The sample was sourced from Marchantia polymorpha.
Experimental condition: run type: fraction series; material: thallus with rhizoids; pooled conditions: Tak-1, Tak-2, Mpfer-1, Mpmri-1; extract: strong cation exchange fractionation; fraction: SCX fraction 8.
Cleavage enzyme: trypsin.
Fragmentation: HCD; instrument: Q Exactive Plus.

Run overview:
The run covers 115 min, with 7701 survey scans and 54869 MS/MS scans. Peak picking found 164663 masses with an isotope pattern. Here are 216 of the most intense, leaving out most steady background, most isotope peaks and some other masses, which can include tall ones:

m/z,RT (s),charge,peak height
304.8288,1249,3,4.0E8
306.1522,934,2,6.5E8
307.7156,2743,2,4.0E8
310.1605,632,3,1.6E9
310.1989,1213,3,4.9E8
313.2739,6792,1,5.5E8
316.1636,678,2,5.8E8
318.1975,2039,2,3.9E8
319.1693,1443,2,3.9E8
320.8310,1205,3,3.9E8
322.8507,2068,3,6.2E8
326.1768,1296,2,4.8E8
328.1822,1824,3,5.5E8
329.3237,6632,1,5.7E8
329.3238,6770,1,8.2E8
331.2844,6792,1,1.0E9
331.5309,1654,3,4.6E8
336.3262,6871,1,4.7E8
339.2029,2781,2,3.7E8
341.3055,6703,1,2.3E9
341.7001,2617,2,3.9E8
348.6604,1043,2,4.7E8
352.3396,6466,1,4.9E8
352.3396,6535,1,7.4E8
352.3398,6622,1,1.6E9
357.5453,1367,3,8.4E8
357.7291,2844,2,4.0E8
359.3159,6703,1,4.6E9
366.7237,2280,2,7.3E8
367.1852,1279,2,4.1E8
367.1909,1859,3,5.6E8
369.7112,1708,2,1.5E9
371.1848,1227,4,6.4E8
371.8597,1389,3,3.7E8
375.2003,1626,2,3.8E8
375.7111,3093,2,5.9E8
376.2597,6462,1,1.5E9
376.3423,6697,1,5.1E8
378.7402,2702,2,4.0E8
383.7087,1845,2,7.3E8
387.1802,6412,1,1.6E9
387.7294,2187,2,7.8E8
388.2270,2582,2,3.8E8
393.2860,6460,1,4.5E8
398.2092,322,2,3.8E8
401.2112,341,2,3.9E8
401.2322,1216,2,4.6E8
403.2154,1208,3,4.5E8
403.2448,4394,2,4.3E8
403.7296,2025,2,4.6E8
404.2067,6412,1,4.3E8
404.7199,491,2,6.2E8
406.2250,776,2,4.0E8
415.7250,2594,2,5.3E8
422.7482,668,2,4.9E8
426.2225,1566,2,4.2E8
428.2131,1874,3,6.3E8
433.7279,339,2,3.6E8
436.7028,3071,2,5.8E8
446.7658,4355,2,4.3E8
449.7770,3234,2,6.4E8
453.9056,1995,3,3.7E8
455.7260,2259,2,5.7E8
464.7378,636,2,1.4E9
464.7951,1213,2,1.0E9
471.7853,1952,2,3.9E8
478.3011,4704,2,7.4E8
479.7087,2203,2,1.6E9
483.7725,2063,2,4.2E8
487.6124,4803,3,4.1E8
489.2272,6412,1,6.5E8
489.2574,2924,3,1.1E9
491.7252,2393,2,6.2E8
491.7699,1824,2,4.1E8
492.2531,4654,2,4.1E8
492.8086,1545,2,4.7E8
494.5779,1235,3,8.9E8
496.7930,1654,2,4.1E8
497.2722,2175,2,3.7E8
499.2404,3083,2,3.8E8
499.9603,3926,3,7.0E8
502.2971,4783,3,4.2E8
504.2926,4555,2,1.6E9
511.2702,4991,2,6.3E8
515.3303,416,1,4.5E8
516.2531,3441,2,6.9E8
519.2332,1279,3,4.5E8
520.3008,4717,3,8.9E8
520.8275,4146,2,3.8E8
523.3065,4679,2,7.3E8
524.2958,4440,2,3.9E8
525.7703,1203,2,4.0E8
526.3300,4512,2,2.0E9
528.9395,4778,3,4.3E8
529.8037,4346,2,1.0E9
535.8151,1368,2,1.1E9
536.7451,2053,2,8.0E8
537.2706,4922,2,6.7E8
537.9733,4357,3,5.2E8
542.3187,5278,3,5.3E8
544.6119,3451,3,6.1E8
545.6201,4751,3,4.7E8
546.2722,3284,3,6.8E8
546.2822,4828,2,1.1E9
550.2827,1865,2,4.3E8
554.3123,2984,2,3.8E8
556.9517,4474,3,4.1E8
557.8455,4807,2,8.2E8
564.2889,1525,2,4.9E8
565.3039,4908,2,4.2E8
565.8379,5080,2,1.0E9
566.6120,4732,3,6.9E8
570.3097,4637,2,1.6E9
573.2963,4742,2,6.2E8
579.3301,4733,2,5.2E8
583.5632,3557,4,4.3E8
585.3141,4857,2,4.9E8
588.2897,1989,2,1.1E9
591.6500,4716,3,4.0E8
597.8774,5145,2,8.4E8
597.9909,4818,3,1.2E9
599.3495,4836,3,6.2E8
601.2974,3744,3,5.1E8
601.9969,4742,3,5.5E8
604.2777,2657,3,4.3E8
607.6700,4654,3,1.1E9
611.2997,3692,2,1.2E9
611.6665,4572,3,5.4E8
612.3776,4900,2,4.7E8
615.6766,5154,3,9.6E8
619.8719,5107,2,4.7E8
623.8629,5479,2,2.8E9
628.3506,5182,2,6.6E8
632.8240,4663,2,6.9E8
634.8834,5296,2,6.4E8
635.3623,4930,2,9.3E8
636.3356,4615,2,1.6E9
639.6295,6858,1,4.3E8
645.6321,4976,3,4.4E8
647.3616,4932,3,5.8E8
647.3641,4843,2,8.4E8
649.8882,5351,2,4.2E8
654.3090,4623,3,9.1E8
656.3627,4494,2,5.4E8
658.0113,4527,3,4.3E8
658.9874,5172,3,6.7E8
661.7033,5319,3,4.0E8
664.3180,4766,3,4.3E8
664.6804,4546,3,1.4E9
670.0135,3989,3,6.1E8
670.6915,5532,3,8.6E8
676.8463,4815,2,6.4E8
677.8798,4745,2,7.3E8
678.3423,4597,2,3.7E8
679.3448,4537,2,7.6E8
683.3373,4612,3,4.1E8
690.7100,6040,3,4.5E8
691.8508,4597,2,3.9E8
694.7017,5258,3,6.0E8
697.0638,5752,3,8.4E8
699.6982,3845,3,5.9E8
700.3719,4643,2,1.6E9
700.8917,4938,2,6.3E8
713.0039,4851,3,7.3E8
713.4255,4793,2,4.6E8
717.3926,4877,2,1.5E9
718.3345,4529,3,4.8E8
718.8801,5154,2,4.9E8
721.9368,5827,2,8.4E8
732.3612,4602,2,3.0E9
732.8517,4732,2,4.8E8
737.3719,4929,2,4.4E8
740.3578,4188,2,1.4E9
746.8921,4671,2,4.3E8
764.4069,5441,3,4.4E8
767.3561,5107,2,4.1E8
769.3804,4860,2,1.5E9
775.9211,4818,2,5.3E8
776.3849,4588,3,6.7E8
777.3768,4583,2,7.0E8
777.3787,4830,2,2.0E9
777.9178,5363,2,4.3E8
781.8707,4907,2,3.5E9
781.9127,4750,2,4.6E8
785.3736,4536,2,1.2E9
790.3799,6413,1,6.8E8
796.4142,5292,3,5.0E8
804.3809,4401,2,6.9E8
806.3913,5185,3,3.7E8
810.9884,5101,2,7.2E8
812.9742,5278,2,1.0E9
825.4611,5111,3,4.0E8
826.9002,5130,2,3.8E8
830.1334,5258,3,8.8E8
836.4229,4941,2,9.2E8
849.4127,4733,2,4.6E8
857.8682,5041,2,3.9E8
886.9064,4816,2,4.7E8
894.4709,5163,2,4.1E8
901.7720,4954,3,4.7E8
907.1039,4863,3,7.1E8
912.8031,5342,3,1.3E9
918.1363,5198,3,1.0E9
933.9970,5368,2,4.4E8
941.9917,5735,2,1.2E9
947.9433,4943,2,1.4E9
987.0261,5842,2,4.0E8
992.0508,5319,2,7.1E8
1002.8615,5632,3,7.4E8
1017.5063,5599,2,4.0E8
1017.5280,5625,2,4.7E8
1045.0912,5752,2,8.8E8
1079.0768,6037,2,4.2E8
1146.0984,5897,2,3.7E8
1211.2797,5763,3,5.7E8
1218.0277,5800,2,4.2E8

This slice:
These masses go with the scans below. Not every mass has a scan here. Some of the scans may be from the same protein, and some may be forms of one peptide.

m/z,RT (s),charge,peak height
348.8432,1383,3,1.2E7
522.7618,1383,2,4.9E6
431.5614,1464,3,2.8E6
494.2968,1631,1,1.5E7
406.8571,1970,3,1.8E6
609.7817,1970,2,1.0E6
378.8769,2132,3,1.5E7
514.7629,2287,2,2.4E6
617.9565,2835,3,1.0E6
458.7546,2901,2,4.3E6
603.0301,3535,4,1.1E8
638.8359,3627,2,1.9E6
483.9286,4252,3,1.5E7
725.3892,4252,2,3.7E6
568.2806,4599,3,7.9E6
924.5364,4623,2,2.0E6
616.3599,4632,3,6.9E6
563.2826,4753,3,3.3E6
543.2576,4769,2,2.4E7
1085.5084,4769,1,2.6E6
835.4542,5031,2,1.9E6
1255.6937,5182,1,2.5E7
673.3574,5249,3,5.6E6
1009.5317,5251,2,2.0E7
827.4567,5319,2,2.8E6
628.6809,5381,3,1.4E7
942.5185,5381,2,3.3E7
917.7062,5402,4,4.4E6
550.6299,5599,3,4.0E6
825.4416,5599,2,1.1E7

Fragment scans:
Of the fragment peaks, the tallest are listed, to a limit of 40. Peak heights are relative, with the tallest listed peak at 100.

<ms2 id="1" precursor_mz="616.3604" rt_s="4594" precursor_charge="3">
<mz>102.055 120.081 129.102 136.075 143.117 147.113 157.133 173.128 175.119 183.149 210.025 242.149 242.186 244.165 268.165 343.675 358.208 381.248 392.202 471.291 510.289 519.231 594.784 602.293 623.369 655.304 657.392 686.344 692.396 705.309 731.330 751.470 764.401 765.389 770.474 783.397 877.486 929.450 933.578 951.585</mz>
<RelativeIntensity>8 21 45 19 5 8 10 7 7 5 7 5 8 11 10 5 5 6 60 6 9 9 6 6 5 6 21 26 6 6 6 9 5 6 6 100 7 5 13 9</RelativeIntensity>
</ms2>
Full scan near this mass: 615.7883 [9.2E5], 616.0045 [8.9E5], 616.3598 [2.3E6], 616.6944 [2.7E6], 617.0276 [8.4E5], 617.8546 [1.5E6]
Rank 1: LKPVAIELSLPPQEGQK 0.90
Peaks accounted for: 147.113 [y1], 686.344 [y6], 343.675 [y6++], 783.397 [y7], 392.202 [y7++], 242.186 [b2], 751.470 [b7], 951.585 [b9], 129.102 [y1-H2O], 765.389 [y7-H2O], 933.578 [b9-H2O], 268.165 [internal PVA], 381.248 [internal PVAI], 510.289 [internal PVAIE], 102.055 [immonium E]

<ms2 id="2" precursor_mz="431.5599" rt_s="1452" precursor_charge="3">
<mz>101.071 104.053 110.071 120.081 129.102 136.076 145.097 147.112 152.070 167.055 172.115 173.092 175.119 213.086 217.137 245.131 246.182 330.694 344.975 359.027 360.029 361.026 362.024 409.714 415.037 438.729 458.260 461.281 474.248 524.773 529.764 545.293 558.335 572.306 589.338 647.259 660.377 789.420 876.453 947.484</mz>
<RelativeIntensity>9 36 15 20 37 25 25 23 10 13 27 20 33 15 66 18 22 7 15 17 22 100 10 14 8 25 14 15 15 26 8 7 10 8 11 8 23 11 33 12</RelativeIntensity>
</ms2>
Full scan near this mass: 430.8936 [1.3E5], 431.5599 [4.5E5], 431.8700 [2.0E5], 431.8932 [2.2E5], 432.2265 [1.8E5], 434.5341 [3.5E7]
Rank 1: MLTASEAQSAKR 0.99
Peaks accounted for: 175.119 [y1], 461.281 [y4], 589.338 [y5], 660.377 [y6], 330.694 [y6++], 789.420 [y7], 876.453 [y8], 438.729 [y8++], 947.484 [y9], 474.248 [y9++], 524.773 [y10++], 245.131 [b2], 572.306 [y5-NH3], 217.137 [a2], 145.097 [internal TA-CO], 173.092 [internal TA], 101.071 [immonium Q], 104.053 [immonium M]

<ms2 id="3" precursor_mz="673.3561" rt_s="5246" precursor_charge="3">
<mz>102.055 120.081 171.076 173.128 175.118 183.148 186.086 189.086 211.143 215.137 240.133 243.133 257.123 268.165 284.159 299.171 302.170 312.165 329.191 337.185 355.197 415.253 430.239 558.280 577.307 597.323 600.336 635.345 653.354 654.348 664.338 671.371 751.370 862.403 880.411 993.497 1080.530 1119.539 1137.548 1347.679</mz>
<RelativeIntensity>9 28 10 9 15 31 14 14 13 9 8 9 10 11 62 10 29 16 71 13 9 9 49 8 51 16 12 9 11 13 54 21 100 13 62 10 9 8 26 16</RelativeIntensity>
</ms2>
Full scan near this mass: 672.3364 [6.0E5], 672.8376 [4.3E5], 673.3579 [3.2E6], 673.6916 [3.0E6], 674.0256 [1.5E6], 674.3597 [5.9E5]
Rank 1: STLINAAPIGSLESSFTPGR 0.99
Peaks accounted for: 175.118 [y1], 329.191 [y3], 430.239 [y4], 577.307 [y5], 664.338 [y6], 751.370 [y7], 880.411 [y8], 993.497 [y9], 1080.530 [y10], 1137.548 [y11], 1347.679 [y13], 189.086 [b2], 302.170 [b3], 415.253 [b4], 600.336 [b6], 671.371 [b7], 312.165 [y3-NH3], 862.403 [y8-H2O], 1119.539 [y11-H2O], 171.076 [b2-H2O], 284.159 [b3-H2O], 653.354 [b7-H2O], 654.348 [b7-NH3], 183.148 [internal PI-CO], 186.086 [internal NA], 211.143 [internal PI], 215.137 [internal TL], 240.133 [internal AAP], 243.133 [internal LE], 257.123 [internal NAA], 268.165 [internal PIG], 299.171 [internal INA], 355.197 [internal PIGS], 597.323 [internal PIGSLE], 102.055 [immonium E], 120.081 [immonium F]

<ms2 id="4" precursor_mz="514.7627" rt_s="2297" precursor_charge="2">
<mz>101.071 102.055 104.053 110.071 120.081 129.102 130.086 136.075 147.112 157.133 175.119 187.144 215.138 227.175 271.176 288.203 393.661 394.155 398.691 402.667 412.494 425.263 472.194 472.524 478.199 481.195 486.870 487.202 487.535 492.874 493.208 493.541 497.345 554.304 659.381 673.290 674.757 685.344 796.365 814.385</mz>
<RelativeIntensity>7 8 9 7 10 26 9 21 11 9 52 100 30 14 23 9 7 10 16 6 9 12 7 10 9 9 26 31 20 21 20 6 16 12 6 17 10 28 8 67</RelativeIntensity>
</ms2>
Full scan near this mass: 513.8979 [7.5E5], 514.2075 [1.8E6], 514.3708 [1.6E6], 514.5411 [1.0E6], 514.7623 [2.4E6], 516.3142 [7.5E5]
Rank 1: TLEMEHLR 0.99
Peaks accounted for: 175.119 [y1], 288.203 [y2], 425.263 [y3], 554.304 [y4], 685.344 [y5], 814.385 [y6], 215.138 [b2], 271.176 [y2-NH3], 398.691 [y6-H2O++], 187.144 [a2], 102.055 [immonium E], 104.053 [immonium M], 110.071 [immonium H]

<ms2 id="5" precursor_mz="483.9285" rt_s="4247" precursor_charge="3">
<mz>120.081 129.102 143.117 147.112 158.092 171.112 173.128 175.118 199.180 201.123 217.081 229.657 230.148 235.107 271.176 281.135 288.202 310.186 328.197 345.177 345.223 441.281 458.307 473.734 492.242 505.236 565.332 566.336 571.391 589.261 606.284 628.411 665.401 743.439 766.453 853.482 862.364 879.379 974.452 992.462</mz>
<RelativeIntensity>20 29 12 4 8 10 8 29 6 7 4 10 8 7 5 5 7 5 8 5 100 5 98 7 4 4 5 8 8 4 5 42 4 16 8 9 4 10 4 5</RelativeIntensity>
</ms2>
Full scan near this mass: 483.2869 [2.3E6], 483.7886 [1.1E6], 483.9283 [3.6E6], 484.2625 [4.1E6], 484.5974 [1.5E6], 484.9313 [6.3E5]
Rank 1: TKDFNTDGLIGLR 0.95
Peaks accounted for: 175.118 [y1], 288.202 [y2], 345.223 [y3], 458.307 [y4], 229.657 [y4++], 571.391 [y5], 628.411 [y6], 743.439 [y7], 230.148 [b2], 345.177 [b3], 492.242 [b4], 606.284 [b5], 879.379 [b8], 992.462 [b9], 158.092 [y1-NH3], 271.176 [y2-NH3], 328.197 [y3-NH3], 441.281 [y4-NH3], 589.261 [b5-NH3], 974.452 [b9-H2O], 143.117 [internal GL-CO], 171.112 [internal GL], 217.081 [internal TD], 505.236 [internal KDFN], 120.081 [immonium F]

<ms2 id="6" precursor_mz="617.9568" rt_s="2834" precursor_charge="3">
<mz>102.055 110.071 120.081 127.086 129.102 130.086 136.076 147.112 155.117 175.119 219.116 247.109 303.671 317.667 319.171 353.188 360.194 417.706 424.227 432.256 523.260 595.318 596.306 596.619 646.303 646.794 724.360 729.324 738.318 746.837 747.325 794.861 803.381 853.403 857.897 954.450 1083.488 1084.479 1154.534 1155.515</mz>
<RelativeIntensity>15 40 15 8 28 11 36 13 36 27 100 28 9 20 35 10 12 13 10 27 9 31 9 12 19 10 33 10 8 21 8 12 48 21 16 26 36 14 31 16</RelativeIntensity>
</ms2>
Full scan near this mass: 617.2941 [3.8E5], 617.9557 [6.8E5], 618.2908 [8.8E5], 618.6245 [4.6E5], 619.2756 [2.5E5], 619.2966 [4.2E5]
Rank 1: M(ox)VLSNHAETEEYIGSR 0.99
Peaks accounted for: 175.119 [y1], 319.171 [y3], 432.256 [y4], 595.318 [y5], 724.360 [y6], 853.403 [y7], 954.450 [y8], 1083.488 [y9], 1154.534 [y10], 646.303 [y11++], 746.837 [y13++], 803.381 [y14++], 247.109 [b2], 360.194 [b3], 738.318 [y13-NH3++], 794.861 [y14-NH3++], 219.116 [a2], 596.619 [precursor-CH4SO+++], 102.055 [immonium E], 110.071 [immonium H], 136.076 [immonium Y]

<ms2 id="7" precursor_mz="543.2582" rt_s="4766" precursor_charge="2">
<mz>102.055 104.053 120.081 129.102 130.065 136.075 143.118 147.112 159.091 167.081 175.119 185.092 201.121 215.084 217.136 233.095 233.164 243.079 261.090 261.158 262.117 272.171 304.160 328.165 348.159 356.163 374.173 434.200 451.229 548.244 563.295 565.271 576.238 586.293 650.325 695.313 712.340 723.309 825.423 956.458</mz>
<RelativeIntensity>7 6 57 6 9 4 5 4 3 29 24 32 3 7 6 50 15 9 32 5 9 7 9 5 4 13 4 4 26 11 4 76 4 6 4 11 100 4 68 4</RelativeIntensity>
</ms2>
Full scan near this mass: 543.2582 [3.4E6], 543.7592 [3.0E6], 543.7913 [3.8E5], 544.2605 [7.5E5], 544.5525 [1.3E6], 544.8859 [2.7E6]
Rank 1: EMLFNFER 0.99
Peaks accounted for: 175.119 [y1], 304.160 [y2], 451.229 [y3], 565.271 [y4], 712.340 [y5], 825.423 [y6], 956.458 [y7], 261.090 [b2], 374.173 [b3], 434.200 [y3-NH3], 548.244 [y4-NH3], 695.313 [y5-NH3], 348.159 [y5-NH3++], 243.079 [b2-H2O], 356.163 [b3-H2O], 102.055 [a1], 233.095 [a2], 233.164 [internal LF-CO], 261.158 [internal LF], 262.117 [internal FN], 104.053 [immonium M], 120.081 [immonium F]

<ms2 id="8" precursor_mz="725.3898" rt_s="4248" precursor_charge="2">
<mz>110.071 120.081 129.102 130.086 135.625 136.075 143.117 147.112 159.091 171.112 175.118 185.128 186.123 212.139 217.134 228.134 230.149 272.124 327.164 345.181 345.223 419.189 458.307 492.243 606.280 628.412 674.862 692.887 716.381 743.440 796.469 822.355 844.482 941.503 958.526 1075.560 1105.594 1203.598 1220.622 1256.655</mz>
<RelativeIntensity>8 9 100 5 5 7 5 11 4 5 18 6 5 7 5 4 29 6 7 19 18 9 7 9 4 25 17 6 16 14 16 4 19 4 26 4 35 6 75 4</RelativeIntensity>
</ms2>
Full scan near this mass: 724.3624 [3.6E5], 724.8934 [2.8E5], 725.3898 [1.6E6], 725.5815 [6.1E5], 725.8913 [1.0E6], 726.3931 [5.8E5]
Same neutral mass as scan 5, in a different charge state and at about the same time. Shared peaks include scan 5's b2, b4, b5, y1, y3, y4, y6 and y7.
Rank 1: TKDFNTDGLIGLR 0.99
Peaks accounted for: 175.118 [y1], 345.223 [y3], 458.307 [y4], 628.412 [y6], 743.440 [y7], 844.482 [y8], 958.526 [y9], 1105.594 [y10], 1220.622 [y11], 674.862 [y12++], 230.149 [b2], 492.243 [b4], 606.280 [b5], 822.355 [b7], 941.503 [y9-NH3], 1203.598 [y11-NH3], 212.139 [b2-H2O], 327.164 [b3-H2O], 716.381 [precursor-H2O++], 143.117 [internal GL-CO], 171.112 [internal GL], 120.081 [immonium F]

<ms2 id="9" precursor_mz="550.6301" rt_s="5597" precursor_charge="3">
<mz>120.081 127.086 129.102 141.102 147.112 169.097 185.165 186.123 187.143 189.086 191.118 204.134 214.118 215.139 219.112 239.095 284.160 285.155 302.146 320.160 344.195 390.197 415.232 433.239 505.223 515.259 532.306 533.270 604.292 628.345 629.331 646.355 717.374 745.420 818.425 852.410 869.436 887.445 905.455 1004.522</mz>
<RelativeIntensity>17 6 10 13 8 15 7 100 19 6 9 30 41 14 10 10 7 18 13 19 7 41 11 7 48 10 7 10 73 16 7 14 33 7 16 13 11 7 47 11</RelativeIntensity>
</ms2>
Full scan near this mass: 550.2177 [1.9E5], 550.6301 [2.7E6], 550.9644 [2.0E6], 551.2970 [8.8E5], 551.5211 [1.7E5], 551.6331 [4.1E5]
Rank 1: NVAFTLVSTLVDGEGK 0.99
Peaks accounted for: 147.112 [y1], 204.134 [y2], 390.197 [y4], 505.223 [y5], 604.292 [y6], 717.374 [y7], 818.425 [y8], 905.455 [y9], 1004.522 [y10], 214.118 [b2], 285.155 [b3], 533.270 [b5], 646.355 [b6], 745.420 [b7], 129.102 [y1-H2O], 887.445 [y9-H2O], 515.259 [b5-H2O], 628.345 [b6-H2O], 629.331 [b6-NH3], 186.123 [a2], 187.143 [internal TL-CO], 189.086 [internal ST], 191.118 [internal AF-CO], 215.139 [internal TL], 219.112 [internal AF], 320.160 [internal AFT], 120.081 [immonium F]

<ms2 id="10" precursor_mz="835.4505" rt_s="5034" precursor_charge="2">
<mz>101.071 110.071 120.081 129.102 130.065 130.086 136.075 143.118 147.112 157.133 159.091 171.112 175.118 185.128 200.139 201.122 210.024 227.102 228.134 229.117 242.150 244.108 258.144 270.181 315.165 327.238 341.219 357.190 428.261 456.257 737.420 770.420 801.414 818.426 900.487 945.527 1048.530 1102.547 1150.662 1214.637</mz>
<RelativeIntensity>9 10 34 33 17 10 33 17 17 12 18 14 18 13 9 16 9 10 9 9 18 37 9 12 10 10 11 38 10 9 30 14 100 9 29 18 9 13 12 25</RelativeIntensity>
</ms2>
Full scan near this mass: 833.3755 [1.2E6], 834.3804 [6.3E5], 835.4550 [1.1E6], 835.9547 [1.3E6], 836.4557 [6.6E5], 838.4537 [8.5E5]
Rank 1: WGLVSQVVPPAELM(ox)K 0.90
Peaks accounted for: 147.112 [y1], 801.414 [y7], 900.487 [y8], 1214.637 [y11], 244.108 [b2], 357.190 [b3], 456.257 [b4], 770.420 [b7], 129.102 [y1-H2O], 130.086 [y1-NH3], 737.420 [y7-CH4SO], 428.261 [a4], 143.118 [internal GL-CO], 171.112 [internal GL], 200.139 [internal QV-CO], 228.134 [internal QV], 270.181 [internal GLV], 315.165 [internal VSQ], 101.071 [immonium Q], 159.091 [immonium W]

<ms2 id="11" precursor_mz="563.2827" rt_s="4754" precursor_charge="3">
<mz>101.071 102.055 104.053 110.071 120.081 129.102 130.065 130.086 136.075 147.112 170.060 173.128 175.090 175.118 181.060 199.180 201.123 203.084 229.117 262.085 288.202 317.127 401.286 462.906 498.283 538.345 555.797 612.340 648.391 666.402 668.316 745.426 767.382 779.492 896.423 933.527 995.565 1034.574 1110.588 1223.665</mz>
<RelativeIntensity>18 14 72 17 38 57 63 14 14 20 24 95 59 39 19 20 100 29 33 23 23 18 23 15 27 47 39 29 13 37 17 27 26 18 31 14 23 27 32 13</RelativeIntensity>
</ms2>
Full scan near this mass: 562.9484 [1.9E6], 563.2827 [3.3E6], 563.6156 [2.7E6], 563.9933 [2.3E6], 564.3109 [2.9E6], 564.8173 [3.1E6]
Rank 1: MANM(ox)LDSEIQHIIR via the M+1 peak 0.98
Peaks accounted for: 175.118 [y1], 288.202 [y2], 401.286 [y3], 538.345 [y4], 666.402 [y5], 779.492 [y6], 995.565 [y8], 498.283 [y8++], 1110.588 [y9], 555.797 [y9++], 1223.665 [y10], 612.340 [y10++], 203.084 [b2], 317.127 [b3], 175.090 [a2], 201.123 [internal LD-CO], 229.117 [internal LD], 262.085 [internal NM(ox)], 101.071 [immonium Q], 102.055 [immonium E], 104.053 [immonium M], 110.071 [immonium H]

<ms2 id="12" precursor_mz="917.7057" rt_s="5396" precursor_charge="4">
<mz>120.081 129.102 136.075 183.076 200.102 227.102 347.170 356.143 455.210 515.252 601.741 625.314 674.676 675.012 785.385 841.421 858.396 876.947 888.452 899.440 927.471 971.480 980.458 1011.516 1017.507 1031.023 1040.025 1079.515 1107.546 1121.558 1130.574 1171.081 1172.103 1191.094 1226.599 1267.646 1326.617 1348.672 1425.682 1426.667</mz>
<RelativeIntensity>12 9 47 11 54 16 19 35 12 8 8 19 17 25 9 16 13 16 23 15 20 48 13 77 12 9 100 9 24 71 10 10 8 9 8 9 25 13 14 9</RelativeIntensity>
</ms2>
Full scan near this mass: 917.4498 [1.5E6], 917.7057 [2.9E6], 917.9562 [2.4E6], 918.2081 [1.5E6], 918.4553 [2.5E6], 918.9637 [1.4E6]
Rank 1: AQFPPTSELPEEVYGPATALTAEHIEPYLSSHGK via the M+1 peak 0.90
Peaks accounted for: 515.252 [y5], 888.452 [y8], 1130.574 [y10], 1267.646 [y11], 841.421 [y15++], 876.947 [y16++], 927.471 [y17++], 1011.516 [y19++], 674.676 [y19+++], 1040.025 [y20++], 1121.558 [y21++], 1171.081 [y22++], 899.440 [y25+++], 1107.546 [y31+++], 200.102 [b2], 347.170 [b3], 858.396 [b8], 971.480 [b9], 1326.617 [b12], 1425.682 [b13], 129.102 [y1-H2O], 625.314 [y11-H2O++], 1031.023 [y20-H2O++], 1226.599 [y23-H2O++], 183.076 [b2-NH3], 227.102 [internal PE], 356.143 [internal PEE], 455.210 [internal PEEV], 120.081 [immonium F], 136.075 [immonium Y], 675.012 [y19+++ isotope]

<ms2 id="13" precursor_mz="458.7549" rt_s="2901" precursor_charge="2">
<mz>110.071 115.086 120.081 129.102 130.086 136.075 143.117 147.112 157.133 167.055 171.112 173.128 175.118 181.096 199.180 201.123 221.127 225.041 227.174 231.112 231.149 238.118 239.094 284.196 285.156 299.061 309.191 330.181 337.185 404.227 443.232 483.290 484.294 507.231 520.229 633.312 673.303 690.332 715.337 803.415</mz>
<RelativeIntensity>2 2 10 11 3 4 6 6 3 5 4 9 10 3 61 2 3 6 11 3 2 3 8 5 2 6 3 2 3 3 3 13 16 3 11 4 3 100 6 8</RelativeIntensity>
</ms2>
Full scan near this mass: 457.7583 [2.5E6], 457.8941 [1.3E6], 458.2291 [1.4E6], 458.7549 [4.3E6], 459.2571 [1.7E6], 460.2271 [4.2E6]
Rank 1: LIGLNC(cam)AR 0.99
Peaks accounted for: 175.118 [y1], 520.229 [y4], 633.312 [y5], 690.332 [y6], 803.415 [y7], 227.174 [b2], 284.196 [b3], 673.303 [y6-NH3], 199.180 [a2], 143.117 [internal IG-CO], 171.112 [internal IG], 285.156 [internal GLN]

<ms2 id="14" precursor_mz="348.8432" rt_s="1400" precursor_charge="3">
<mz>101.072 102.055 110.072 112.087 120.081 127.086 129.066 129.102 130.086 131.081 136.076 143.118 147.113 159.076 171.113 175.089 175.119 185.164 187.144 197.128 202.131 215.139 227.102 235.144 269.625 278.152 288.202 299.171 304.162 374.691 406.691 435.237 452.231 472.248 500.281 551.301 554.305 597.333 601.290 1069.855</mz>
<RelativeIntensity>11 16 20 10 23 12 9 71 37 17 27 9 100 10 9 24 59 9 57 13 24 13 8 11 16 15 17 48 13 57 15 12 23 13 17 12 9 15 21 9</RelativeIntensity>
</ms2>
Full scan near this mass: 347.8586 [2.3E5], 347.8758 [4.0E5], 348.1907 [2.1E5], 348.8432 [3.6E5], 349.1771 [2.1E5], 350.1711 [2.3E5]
Against scan 4, this peptide measures about 16.00 Da heavier. Recurring here: scan 4's b2, y1, y2 and y4.
Rank 1: TLEM(ox)EHLR 0.99
Peaks accounted for: 175.119 [y1], 288.202 [y2], 554.305 [y4], 215.139 [b2], 406.691 [y6-H2O++], 197.128 [b2-H2O], 187.144 [a2], 102.055 [immonium E], 110.072 [immonium H], 112.087 [immonium R-NH3]

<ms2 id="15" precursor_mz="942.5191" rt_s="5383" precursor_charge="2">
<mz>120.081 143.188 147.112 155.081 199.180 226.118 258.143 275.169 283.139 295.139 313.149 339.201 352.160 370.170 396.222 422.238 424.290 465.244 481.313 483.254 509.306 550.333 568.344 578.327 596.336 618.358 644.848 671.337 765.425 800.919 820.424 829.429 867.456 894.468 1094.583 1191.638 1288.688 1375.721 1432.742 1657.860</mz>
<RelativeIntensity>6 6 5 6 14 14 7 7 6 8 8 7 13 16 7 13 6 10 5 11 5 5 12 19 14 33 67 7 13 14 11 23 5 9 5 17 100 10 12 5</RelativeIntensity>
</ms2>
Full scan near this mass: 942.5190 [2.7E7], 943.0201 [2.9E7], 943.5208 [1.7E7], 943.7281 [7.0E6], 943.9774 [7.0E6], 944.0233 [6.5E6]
Rank 1: LIGPAGSPPSIEFPVFQK 0.99
Peaks accounted for: 147.112 [y1], 275.169 [y2], 422.238 [y3], 618.358 [y5], 765.425 [y6], 894.468 [y7], 1094.583 [y9], 1191.638 [y10], 1288.688 [y11], 644.848 [y11++], 1375.721 [y12], 1432.742 [y13], 800.919 [y15++], 1657.860 [y16], 829.429 [y16++], 509.306 [b6], 596.336 [b7], 258.143 [y2-NH3], 820.424 [y16-H2O++], 578.327 [b7-H2O], 199.180 [a2], 481.313 [a6], 568.344 [a7], 155.081 [internal GP], 226.118 [internal GPA], 283.139 [internal GPAG], 313.149 [internal PAGS], 339.201 [internal IGPA], 671.337 [internal PPSIEF], 120.081 [immonium F]

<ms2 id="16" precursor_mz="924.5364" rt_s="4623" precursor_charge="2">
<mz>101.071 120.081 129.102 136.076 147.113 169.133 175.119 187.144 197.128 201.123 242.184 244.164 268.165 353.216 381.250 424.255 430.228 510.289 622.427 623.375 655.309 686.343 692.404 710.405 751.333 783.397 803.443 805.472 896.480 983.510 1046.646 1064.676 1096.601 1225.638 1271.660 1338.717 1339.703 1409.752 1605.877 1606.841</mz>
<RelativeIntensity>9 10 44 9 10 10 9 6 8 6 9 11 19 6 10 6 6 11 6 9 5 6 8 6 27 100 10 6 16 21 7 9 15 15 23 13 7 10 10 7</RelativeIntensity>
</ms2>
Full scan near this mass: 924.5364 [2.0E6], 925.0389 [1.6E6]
Rank 1: LKPVAIELSLPPQEGQK via the M+1 peak 0.99
Peaks accounted for: 147.113 [y1], 686.343 [y6], 783.397 [y7], 896.480 [y8], 983.510 [y9], 1096.601 [y10], 1225.638 [y11], 1338.717 [y12], 1409.752 [y13], 1605.877 [y15], 803.443 [y15++], 242.184 [b2], 622.427 [b6], 1064.676 [b10], 129.102 [y1-H2O], 1046.646 [b10-H2O], 169.133 [internal PV-CO], 197.128 [internal PV], 201.123 [internal LS], 268.165 [internal PVA], 381.250 [internal PVAI], 510.289 [internal PVAIE], 623.375 [internal PVAIEL], 101.071 [immonium Q]

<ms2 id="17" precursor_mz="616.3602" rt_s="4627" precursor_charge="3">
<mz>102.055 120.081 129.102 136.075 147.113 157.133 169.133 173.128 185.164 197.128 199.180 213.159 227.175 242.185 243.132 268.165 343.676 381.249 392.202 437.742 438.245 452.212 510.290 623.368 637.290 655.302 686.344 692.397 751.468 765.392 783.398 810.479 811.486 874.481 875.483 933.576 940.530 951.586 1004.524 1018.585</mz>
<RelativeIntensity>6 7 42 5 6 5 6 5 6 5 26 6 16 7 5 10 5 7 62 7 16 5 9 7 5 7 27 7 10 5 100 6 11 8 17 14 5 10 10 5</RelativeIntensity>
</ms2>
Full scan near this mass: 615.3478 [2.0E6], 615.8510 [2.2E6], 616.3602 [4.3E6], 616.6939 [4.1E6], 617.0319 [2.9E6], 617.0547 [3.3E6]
The same precursor as scan 1. The peaks in common include scan 1's b2, b7, b9, y1, y6, y6++, y7 and y7++.
Rank 1: LKPVAIELSLPPQEGQK 0.90
Peaks accounted for: 147.113 [y1], 686.344 [y6], 343.676 [y6++], 783.398 [y7], 392.202 [y7++], 242.185 [b2], 751.468 [b7], 951.586 [b9], 129.102 [y1-H2O], 765.392 [y7-H2O], 933.576 [b9-H2O], 169.133 [internal PV-CO], 197.128 [internal PV], 243.132 [internal IE], 268.165 [internal PVA], 381.249 [internal PVAI], 452.212 [internal PPQE], 510.290 [internal PVAIE], 637.290 [internal PPQEGQ], 102.055 [immonium E]

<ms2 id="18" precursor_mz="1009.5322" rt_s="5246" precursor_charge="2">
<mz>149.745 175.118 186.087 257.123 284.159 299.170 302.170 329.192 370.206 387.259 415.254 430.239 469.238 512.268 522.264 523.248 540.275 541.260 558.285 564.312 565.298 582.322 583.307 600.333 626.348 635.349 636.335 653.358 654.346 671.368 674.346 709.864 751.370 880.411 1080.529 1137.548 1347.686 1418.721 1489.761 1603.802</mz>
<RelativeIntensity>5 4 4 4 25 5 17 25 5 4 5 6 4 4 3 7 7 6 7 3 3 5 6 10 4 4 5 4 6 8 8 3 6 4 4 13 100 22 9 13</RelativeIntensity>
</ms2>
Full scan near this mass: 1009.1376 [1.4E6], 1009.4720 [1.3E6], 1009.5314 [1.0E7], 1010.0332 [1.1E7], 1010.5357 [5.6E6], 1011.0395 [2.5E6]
Same neutral mass as scan 3, at another charge and at about the same time. The peaks in common include scan 3's y1, y3, y4, y7, y8, y10, y11 and y13.
Rank 1: STLINAAPIGSLESSFTPGR 0.99
Peaks accounted for: 175.118 [y1], 329.192 [y3], 430.239 [y4], 751.370 [y7], 880.411 [y8], 1080.529 [y10], 1137.548 [y11], 1347.686 [y13], 674.346 [y13++], 1418.721 [y14], 709.864 [y14++], 1489.761 [y15], 1603.802 [y16], 302.170 [b3], 415.254 [b4], 600.333 [b6], 671.368 [b7], 284.159 [b3-H2O], 512.268 [b5-NH3], 582.322 [b6-H2O], 583.307 [b6-NH3], 653.358 [b7-H2O], 654.346 [b7-NH3], 387.259 [a4], 186.087 [internal NA], 257.123 [internal NAA], 299.170 [internal INA], 370.206 [internal INAA]

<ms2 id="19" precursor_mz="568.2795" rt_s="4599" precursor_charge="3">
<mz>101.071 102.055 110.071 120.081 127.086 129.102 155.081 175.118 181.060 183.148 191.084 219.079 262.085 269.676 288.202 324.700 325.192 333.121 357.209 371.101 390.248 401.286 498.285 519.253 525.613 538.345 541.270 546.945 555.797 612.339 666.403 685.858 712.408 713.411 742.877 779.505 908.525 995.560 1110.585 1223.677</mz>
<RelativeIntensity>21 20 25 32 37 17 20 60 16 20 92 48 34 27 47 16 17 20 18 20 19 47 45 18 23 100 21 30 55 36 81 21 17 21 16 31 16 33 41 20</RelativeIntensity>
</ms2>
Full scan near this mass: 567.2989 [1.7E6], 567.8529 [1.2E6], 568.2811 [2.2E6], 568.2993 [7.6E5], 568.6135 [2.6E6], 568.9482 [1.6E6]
Rank 1: M(ox)ANM(ox)LDSEIQHIIR 0.99
Peaks accounted for: 175.118 [y1], 288.202 [y2], 401.286 [y3], 538.345 [y4], 269.676 [y4++], 666.403 [y5], 390.248 [y6++], 908.525 [y7], 995.560 [y8], 498.285 [y8++], 1110.585 [y9], 555.797 [y9++], 1223.677 [y10], 612.339 [y10++], 685.858 [y11++], 742.877 [y12++], 219.079 [b2], 333.121 [b3], 325.192 [y5-NH3++], 155.081 [b2-CH4SO], 191.084 [a2], 546.945 [precursor-CH4SO+++], 262.085 [internal NM(ox)], 101.071 [immonium Q], 102.055 [immonium E], 110.071 [immonium H]

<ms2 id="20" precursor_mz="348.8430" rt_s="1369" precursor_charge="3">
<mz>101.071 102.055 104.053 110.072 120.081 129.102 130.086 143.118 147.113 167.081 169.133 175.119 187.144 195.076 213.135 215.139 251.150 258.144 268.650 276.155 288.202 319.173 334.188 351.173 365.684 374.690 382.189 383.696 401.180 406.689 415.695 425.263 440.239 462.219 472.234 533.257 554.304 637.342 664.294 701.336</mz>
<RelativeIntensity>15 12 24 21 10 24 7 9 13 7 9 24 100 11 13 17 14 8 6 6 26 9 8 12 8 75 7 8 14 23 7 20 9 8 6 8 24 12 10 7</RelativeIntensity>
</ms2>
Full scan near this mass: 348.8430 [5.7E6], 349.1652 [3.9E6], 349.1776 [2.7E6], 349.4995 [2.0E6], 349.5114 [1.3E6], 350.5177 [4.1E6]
Same precursor as scan 14. The peaks in common include that scan's b2, y1, y2 and y4.
Rank 1: TLEM(ox)EHLR 0.99
Peaks accounted for: 175.119 [y1], 288.202 [y2], 425.263 [y3], 213.135 [y3++], 554.304 [y4], 701.336 [y5], 351.173 [y5++], 415.695 [y6++], 472.234 [y7++], 215.139 [b2], 268.650 [y4-H2O++], 637.342 [y5-CH4SO], 319.173 [y5-CH4SO++], 383.696 [y6-CH4SO++], 406.689 [y6-H2O++], 440.239 [y7-CH4SO++], 187.144 [a2], 251.150 [internal HL], 102.055 [immonium E], 104.053 [immonium M], 110.072 [immonium H]
Further peaks fit a co-eluting peptide: MLHMAGEEK, 3+, precursor 349.17. Ions: 147.113 [y1], 276.155 [y2], 382.189 [b3], 462.219 [y4], 533.257 [y5], 664.294 [y6]

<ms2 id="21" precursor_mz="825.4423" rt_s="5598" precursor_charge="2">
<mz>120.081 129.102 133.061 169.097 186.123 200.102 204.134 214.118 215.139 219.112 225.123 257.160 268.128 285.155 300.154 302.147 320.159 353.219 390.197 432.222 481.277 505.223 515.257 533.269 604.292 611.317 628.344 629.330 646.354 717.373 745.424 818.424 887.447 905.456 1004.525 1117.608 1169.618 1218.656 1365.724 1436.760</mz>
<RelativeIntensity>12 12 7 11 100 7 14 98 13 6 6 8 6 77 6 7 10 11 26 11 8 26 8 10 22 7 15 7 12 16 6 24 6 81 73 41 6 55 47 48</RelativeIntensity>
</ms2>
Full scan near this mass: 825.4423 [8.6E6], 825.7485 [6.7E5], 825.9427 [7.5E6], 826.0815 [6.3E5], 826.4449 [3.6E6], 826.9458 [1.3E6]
The same neutral mass as scan 9, at another charge and at about the same time. Shared peaks include that scan's y2, y4, y5, y6, y7, y8, y9 and y10.
Rank 1: NVAFTLVSTLVDGEGK 0.99
Peaks accounted for: 204.134 [y2], 390.197 [y4], 505.223 [y5], 604.292 [y6], 717.373 [y7], 818.424 [y8], 905.456 [y9], 1004.525 [y10], 1117.608 [y11], 1218.656 [y12], 1365.724 [y13], 1436.760 [y14], 214.118 [b2], 285.155 [b3], 432.222 [b4], 533.269 [b5], 646.354 [b6], 745.424 [b7], 129.102 [y1-H2O], 887.447 [y9-H2O], 268.128 [b3-NH3], 515.257 [b5-H2O], 628.344 [b6-H2O], 629.330 [b6-NH3], 186.123 [a2], 257.160 [a3], 215.139 [internal TL], 219.112 [internal AF], 302.147 [internal AFT-H2O], 320.159 [internal AFT], 120.081 [immonium F]

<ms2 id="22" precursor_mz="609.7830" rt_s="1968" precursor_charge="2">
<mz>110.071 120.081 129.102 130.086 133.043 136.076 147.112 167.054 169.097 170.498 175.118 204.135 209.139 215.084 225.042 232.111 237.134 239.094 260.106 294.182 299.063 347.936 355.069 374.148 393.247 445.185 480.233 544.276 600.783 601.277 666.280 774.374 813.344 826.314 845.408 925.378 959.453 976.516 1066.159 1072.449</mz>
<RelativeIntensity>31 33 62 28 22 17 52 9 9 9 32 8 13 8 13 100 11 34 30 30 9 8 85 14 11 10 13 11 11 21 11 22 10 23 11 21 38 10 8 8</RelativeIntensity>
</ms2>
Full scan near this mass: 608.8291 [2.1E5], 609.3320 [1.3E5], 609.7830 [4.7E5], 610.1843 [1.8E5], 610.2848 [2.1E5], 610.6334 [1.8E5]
Rank 1: C(cam)VNAHEDVFK 0.99
Peaks accounted for: 147.112 [y1], 294.182 [y2], 393.247 [y3], 774.374 [y6], 845.408 [y7], 959.453 [y8], 480.233 [y8++], 260.106 [b2], 374.148 [b3], 445.185 [b4], 826.314 [b7], 925.378 [b8], 1072.449 [b9], 129.102 [y1-H2O], 130.086 [y1-NH3], 133.043 [a1], 232.111 [a2], 600.783 [precursor-H2O++], 110.071 [immonium H], 120.081 [immonium F]

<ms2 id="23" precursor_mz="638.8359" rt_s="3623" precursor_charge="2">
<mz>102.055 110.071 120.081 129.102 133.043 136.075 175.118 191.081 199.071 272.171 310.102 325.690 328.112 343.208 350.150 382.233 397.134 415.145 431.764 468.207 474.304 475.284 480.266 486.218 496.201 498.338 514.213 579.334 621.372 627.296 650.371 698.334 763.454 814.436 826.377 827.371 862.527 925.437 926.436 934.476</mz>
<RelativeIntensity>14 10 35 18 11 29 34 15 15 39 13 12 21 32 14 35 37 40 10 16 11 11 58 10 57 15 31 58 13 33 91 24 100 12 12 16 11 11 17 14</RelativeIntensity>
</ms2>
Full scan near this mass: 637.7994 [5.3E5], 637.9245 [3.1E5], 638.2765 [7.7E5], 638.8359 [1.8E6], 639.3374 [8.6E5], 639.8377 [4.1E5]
Rank 1: (pyro)-QSESVLAVHAPR 0.99
Peaks accounted for: 175.118 [y1], 272.171 [y2], 343.208 [y3], 480.266 [y4], 579.334 [y5], 650.371 [y6], 325.690 [y6++], 763.454 [y7], 382.233 [y7++], 862.527 [y8], 431.764 [y8++], 475.284 [y9++], 199.071 [b2], 328.112 [b3], 415.145 [b4], 514.213 [b5], 627.296 [b6], 698.334 [b7], 310.102 [b3-H2O], 397.134 [b4-H2O], 496.201 [b5-H2O], 486.218 [a5], 102.055 [immonium E], 110.071 [immonium H]

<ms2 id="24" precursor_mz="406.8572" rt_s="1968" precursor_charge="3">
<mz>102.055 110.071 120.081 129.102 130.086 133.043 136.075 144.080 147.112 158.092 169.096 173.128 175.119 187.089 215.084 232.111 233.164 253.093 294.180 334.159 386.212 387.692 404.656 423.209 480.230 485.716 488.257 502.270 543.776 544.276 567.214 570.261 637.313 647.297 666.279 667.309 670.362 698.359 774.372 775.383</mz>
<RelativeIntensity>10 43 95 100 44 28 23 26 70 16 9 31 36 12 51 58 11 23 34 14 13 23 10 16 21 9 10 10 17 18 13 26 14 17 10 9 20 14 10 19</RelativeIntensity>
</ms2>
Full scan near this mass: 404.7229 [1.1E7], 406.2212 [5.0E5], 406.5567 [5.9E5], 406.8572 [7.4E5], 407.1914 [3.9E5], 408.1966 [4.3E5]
Same neutral mass as scan 22, at another charge and at about the same time. The peaks in common include that scan's y1, y2, y6 and y8++.
Rank 1: C(cam)VNAHEDVFK 0.99
Peaks accounted for: 147.112 [y1], 294.180 [y2], 637.313 [y5], 774.372 [y6], 387.692 [y6++], 423.209 [y7++], 480.230 [y8++], 129.102 [y1-H2O], 130.086 [y1-NH3], 404.656 [b7-H2O++], 133.043 [a1], 232.111 [a2], 102.055 [immonium E], 110.071 [immonium H], 120.081 [immonium F]

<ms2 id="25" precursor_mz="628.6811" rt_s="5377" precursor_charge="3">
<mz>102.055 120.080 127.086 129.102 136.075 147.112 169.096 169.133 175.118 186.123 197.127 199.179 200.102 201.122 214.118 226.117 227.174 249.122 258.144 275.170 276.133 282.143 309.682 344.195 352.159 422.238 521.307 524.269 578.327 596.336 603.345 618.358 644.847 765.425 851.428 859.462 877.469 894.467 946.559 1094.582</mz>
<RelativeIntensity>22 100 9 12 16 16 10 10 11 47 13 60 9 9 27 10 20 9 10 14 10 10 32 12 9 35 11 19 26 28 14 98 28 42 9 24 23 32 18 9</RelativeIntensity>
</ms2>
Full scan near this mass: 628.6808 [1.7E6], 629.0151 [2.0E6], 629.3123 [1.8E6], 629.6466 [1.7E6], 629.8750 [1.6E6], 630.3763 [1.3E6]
Same neutral mass as scan 15, at another charge and at about the same time. Shared peaks include scan 15's y1, y2, y3, y5, y6, y7, y9 and y11++.
Rank 1: LIGPAGSPPSIEFPVFQK 0.99
Peaks accounted for: 147.112 [y1], 275.170 [y2], 422.238 [y3], 521.307 [y4], 618.358 [y5], 309.682 [y5++], 765.425 [y6], 894.467 [y7], 1094.582 [y9], 644.847 [y11++], 227.174 [b2], 596.336 [b7], 877.469 [b10], 129.102 [y1-H2O], 258.144 [y2-NH3], 578.327 [b7-H2O], 859.462 [b10-H2O], 199.179 [a2], 169.096 [internal PA], 169.133 [internal PV-CO], 197.127 [internal PV], 201.122 [internal SI], 226.117 [internal GPA], 276.133 [internal FQ], 282.143 [internal SPP], 344.195 [internal FPV], 524.269 [internal PPSIE], 102.055 [immonium E], 120.080 [immonium F]

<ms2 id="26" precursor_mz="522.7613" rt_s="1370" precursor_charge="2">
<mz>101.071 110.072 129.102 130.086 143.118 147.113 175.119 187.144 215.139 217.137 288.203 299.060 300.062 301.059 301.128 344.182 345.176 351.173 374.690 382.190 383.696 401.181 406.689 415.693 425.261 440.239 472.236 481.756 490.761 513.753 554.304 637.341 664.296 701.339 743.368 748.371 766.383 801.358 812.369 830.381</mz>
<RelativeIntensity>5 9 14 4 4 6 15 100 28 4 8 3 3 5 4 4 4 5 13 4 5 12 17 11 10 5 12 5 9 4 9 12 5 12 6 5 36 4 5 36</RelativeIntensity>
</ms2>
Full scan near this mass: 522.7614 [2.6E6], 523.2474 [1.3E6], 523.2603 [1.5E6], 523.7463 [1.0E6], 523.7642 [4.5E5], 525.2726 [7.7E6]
The same neutral mass as scan 14, in a different charge state. The peaks in common include scan 14's b2, y1, y2 and y4.
Rank 1: TLEM(ox)EHLR 0.99
Peaks accounted for: 175.119 [y1], 288.203 [y2], 425.261 [y3], 554.304 [y4], 701.339 [y5], 351.173 [y5++], 830.381 [y6], 415.693 [y6++], 472.236 [y7++], 215.139 [b2], 344.182 [b3], 637.341 [y5-CH4SO], 766.383 [y6-CH4SO], 812.369 [y6-H2O], 383.696 [y6-CH4SO++], 406.689 [y6-H2O++], 440.239 [y7-CH4SO++], 187.144 [a2], 490.761 [precursor-CH4SO++], 513.753 [precursor-H2O++], 110.072 [immonium H]

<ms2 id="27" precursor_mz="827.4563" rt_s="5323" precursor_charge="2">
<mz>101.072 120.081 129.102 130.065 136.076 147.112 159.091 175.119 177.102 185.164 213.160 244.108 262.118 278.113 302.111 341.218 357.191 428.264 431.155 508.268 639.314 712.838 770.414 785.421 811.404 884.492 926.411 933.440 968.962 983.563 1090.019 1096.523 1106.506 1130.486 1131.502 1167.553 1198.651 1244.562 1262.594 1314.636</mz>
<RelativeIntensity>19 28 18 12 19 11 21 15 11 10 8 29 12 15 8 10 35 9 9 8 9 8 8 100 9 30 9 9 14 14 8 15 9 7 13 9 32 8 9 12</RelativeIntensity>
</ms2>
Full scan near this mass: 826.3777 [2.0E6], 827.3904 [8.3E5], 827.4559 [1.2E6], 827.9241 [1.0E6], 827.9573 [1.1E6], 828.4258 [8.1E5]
Relative to scan 10, this peptide measures about 15.99 Da lighter. Shared peaks include that scan's b2, b3, b7 and y1. Shifted by that mass: that scan's y7 to 785.421, y8 to 884.492, y11 to 1198.651.
Rank 1: WGLVSQVVPPAELMK 0.99
Peaks accounted for: 147.112 [y1], 785.421 [y7], 884.492 [y8], 983.563 [y9], 1198.651 [y11], 244.108 [b2], 357.191 [b3], 770.414 [b7], 129.102 [y1-H2O], 185.164 [internal LV-CO], 213.160 [internal LV], 639.314 [internal PPAELM], 101.072 [immonium Q], 159.091 [immonium W]

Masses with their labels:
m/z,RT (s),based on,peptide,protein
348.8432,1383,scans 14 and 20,TLEM(ox)EHLR,Lipoxygenase (A0A176VNA9)
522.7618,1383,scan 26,TLEM(ox)EHLR,Lipoxygenase (A0A176VNA9)
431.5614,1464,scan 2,MLTASEAQSAKR,Lipoxygenase (A0A176VNA9)
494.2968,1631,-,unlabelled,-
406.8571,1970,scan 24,C(cam)VNAHEDVFK,COP9 signalosome complex subunit 3 (A0AAF6AL95)
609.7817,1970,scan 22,C(cam)VNAHEDVFK,COP9 signalosome complex subunit 3 (A0AAF6AL95)
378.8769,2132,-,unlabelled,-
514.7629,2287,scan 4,TLEMEHLR,Lipoxygenase (A0A176VNA9)
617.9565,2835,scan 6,M(ox)VLSNHAETEEYIGSR,Lipoxygenase (A0A176VNA9)
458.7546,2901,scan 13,LIGLNC(cam)AR,Enoyl-CoA hydratase (A0A176VW16)
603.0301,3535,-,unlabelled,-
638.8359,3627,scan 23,(pyro)-QSESVLAVHAPR,COP9 signalosome complex subunit 3 (A0AAF6AL95)
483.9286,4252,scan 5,TKDFNTDGLIGLR,Lipoxygenase (A0A176VNA9)
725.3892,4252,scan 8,TKDFNTDGLIGLR,Lipoxygenase (A0A176VNA9)
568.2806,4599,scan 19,M(ox)ANM(ox)LDSEIQHIIR,COP9 signalosome complex subunit 3 (A0AAF6AL95)
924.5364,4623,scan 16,LKPVAIELSLPPQEGQK via the M+1 peak,Lipoxygenase (A0A176VNA9)
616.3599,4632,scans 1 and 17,LKPVAIELSLPPQEGQK,Lipoxygenase (A0A176VNA9)
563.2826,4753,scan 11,MANM(ox)LDSEIQHIIR via the M+1 peak,COP9 signalosome complex subunit 3 (A0AAF6AL95)
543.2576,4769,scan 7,EMLFNFER,Lipoxygenase (A0A176VNA9)
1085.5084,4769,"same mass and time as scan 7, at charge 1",EMLFNFER,Lipoxygenase (A0A176VNA9)
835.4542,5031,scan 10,WGLVSQVVPPAELM(ox)K,Enoyl-CoA hydratase (A0A176VW16)
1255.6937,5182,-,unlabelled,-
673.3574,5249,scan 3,STLINAAPIGSLESSFTPGR,Lipoxygenase (A0A176VNA9)
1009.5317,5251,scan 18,STLINAAPIGSLESSFTPGR,Lipoxygenase (A0A176VNA9)
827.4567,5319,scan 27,WGLVSQVVPPAELMK,Enoyl-CoA hydratase (A0A176VW16)
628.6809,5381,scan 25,LIGPAGSPPSIEFPVFQK,Lipoxygenase (A0A176VNA9)
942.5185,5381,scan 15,LIGPAGSPPSIEFPVFQK,Lipoxygenase (A0A176VNA9)
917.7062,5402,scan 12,AQFPPTSELPEEVYGPATALTAEHIEPYLSSHGK via the M+1 peak,Lipoxygenase (A0A176VNA9)
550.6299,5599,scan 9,NVAFTLVSTLVDGEGK,Lipoxygenase (A0A176VNA9)
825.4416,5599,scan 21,NVAFTLVSTLVDGEGK,Lipoxygenase (A0A176VNA9)

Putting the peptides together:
- Scans 1, 2, 3, 4, 5, 6, 7, 8, 9, 12, 14, 15, 16, 17, 18, 20, 21, 25 and 26: 10 peptides of Lipoxygenase (AXG93_2381s1250, A0A176VNA9). These scans cover residues 111-144, 259-266, 345-357, 468-513, 557-573, 658-677, 841-848 and 868-883 of its 955 residues.
- Scans 10, 13 and 27: 2 peptides of Enoyl-CoA hydratase (AXG93_3545s1120, A0A176VW16). These scans cover residues 157-164 and 181-195 of its 267 residues.
- Scans 11, 19, 22, 23 and 24: 3 peptides of COP9 signalosome complex subunit 3 (Mp_1g03910, A0AAF6AL95). These scans cover residues 31-42, 280-289 and 374-387 of its 432 residues.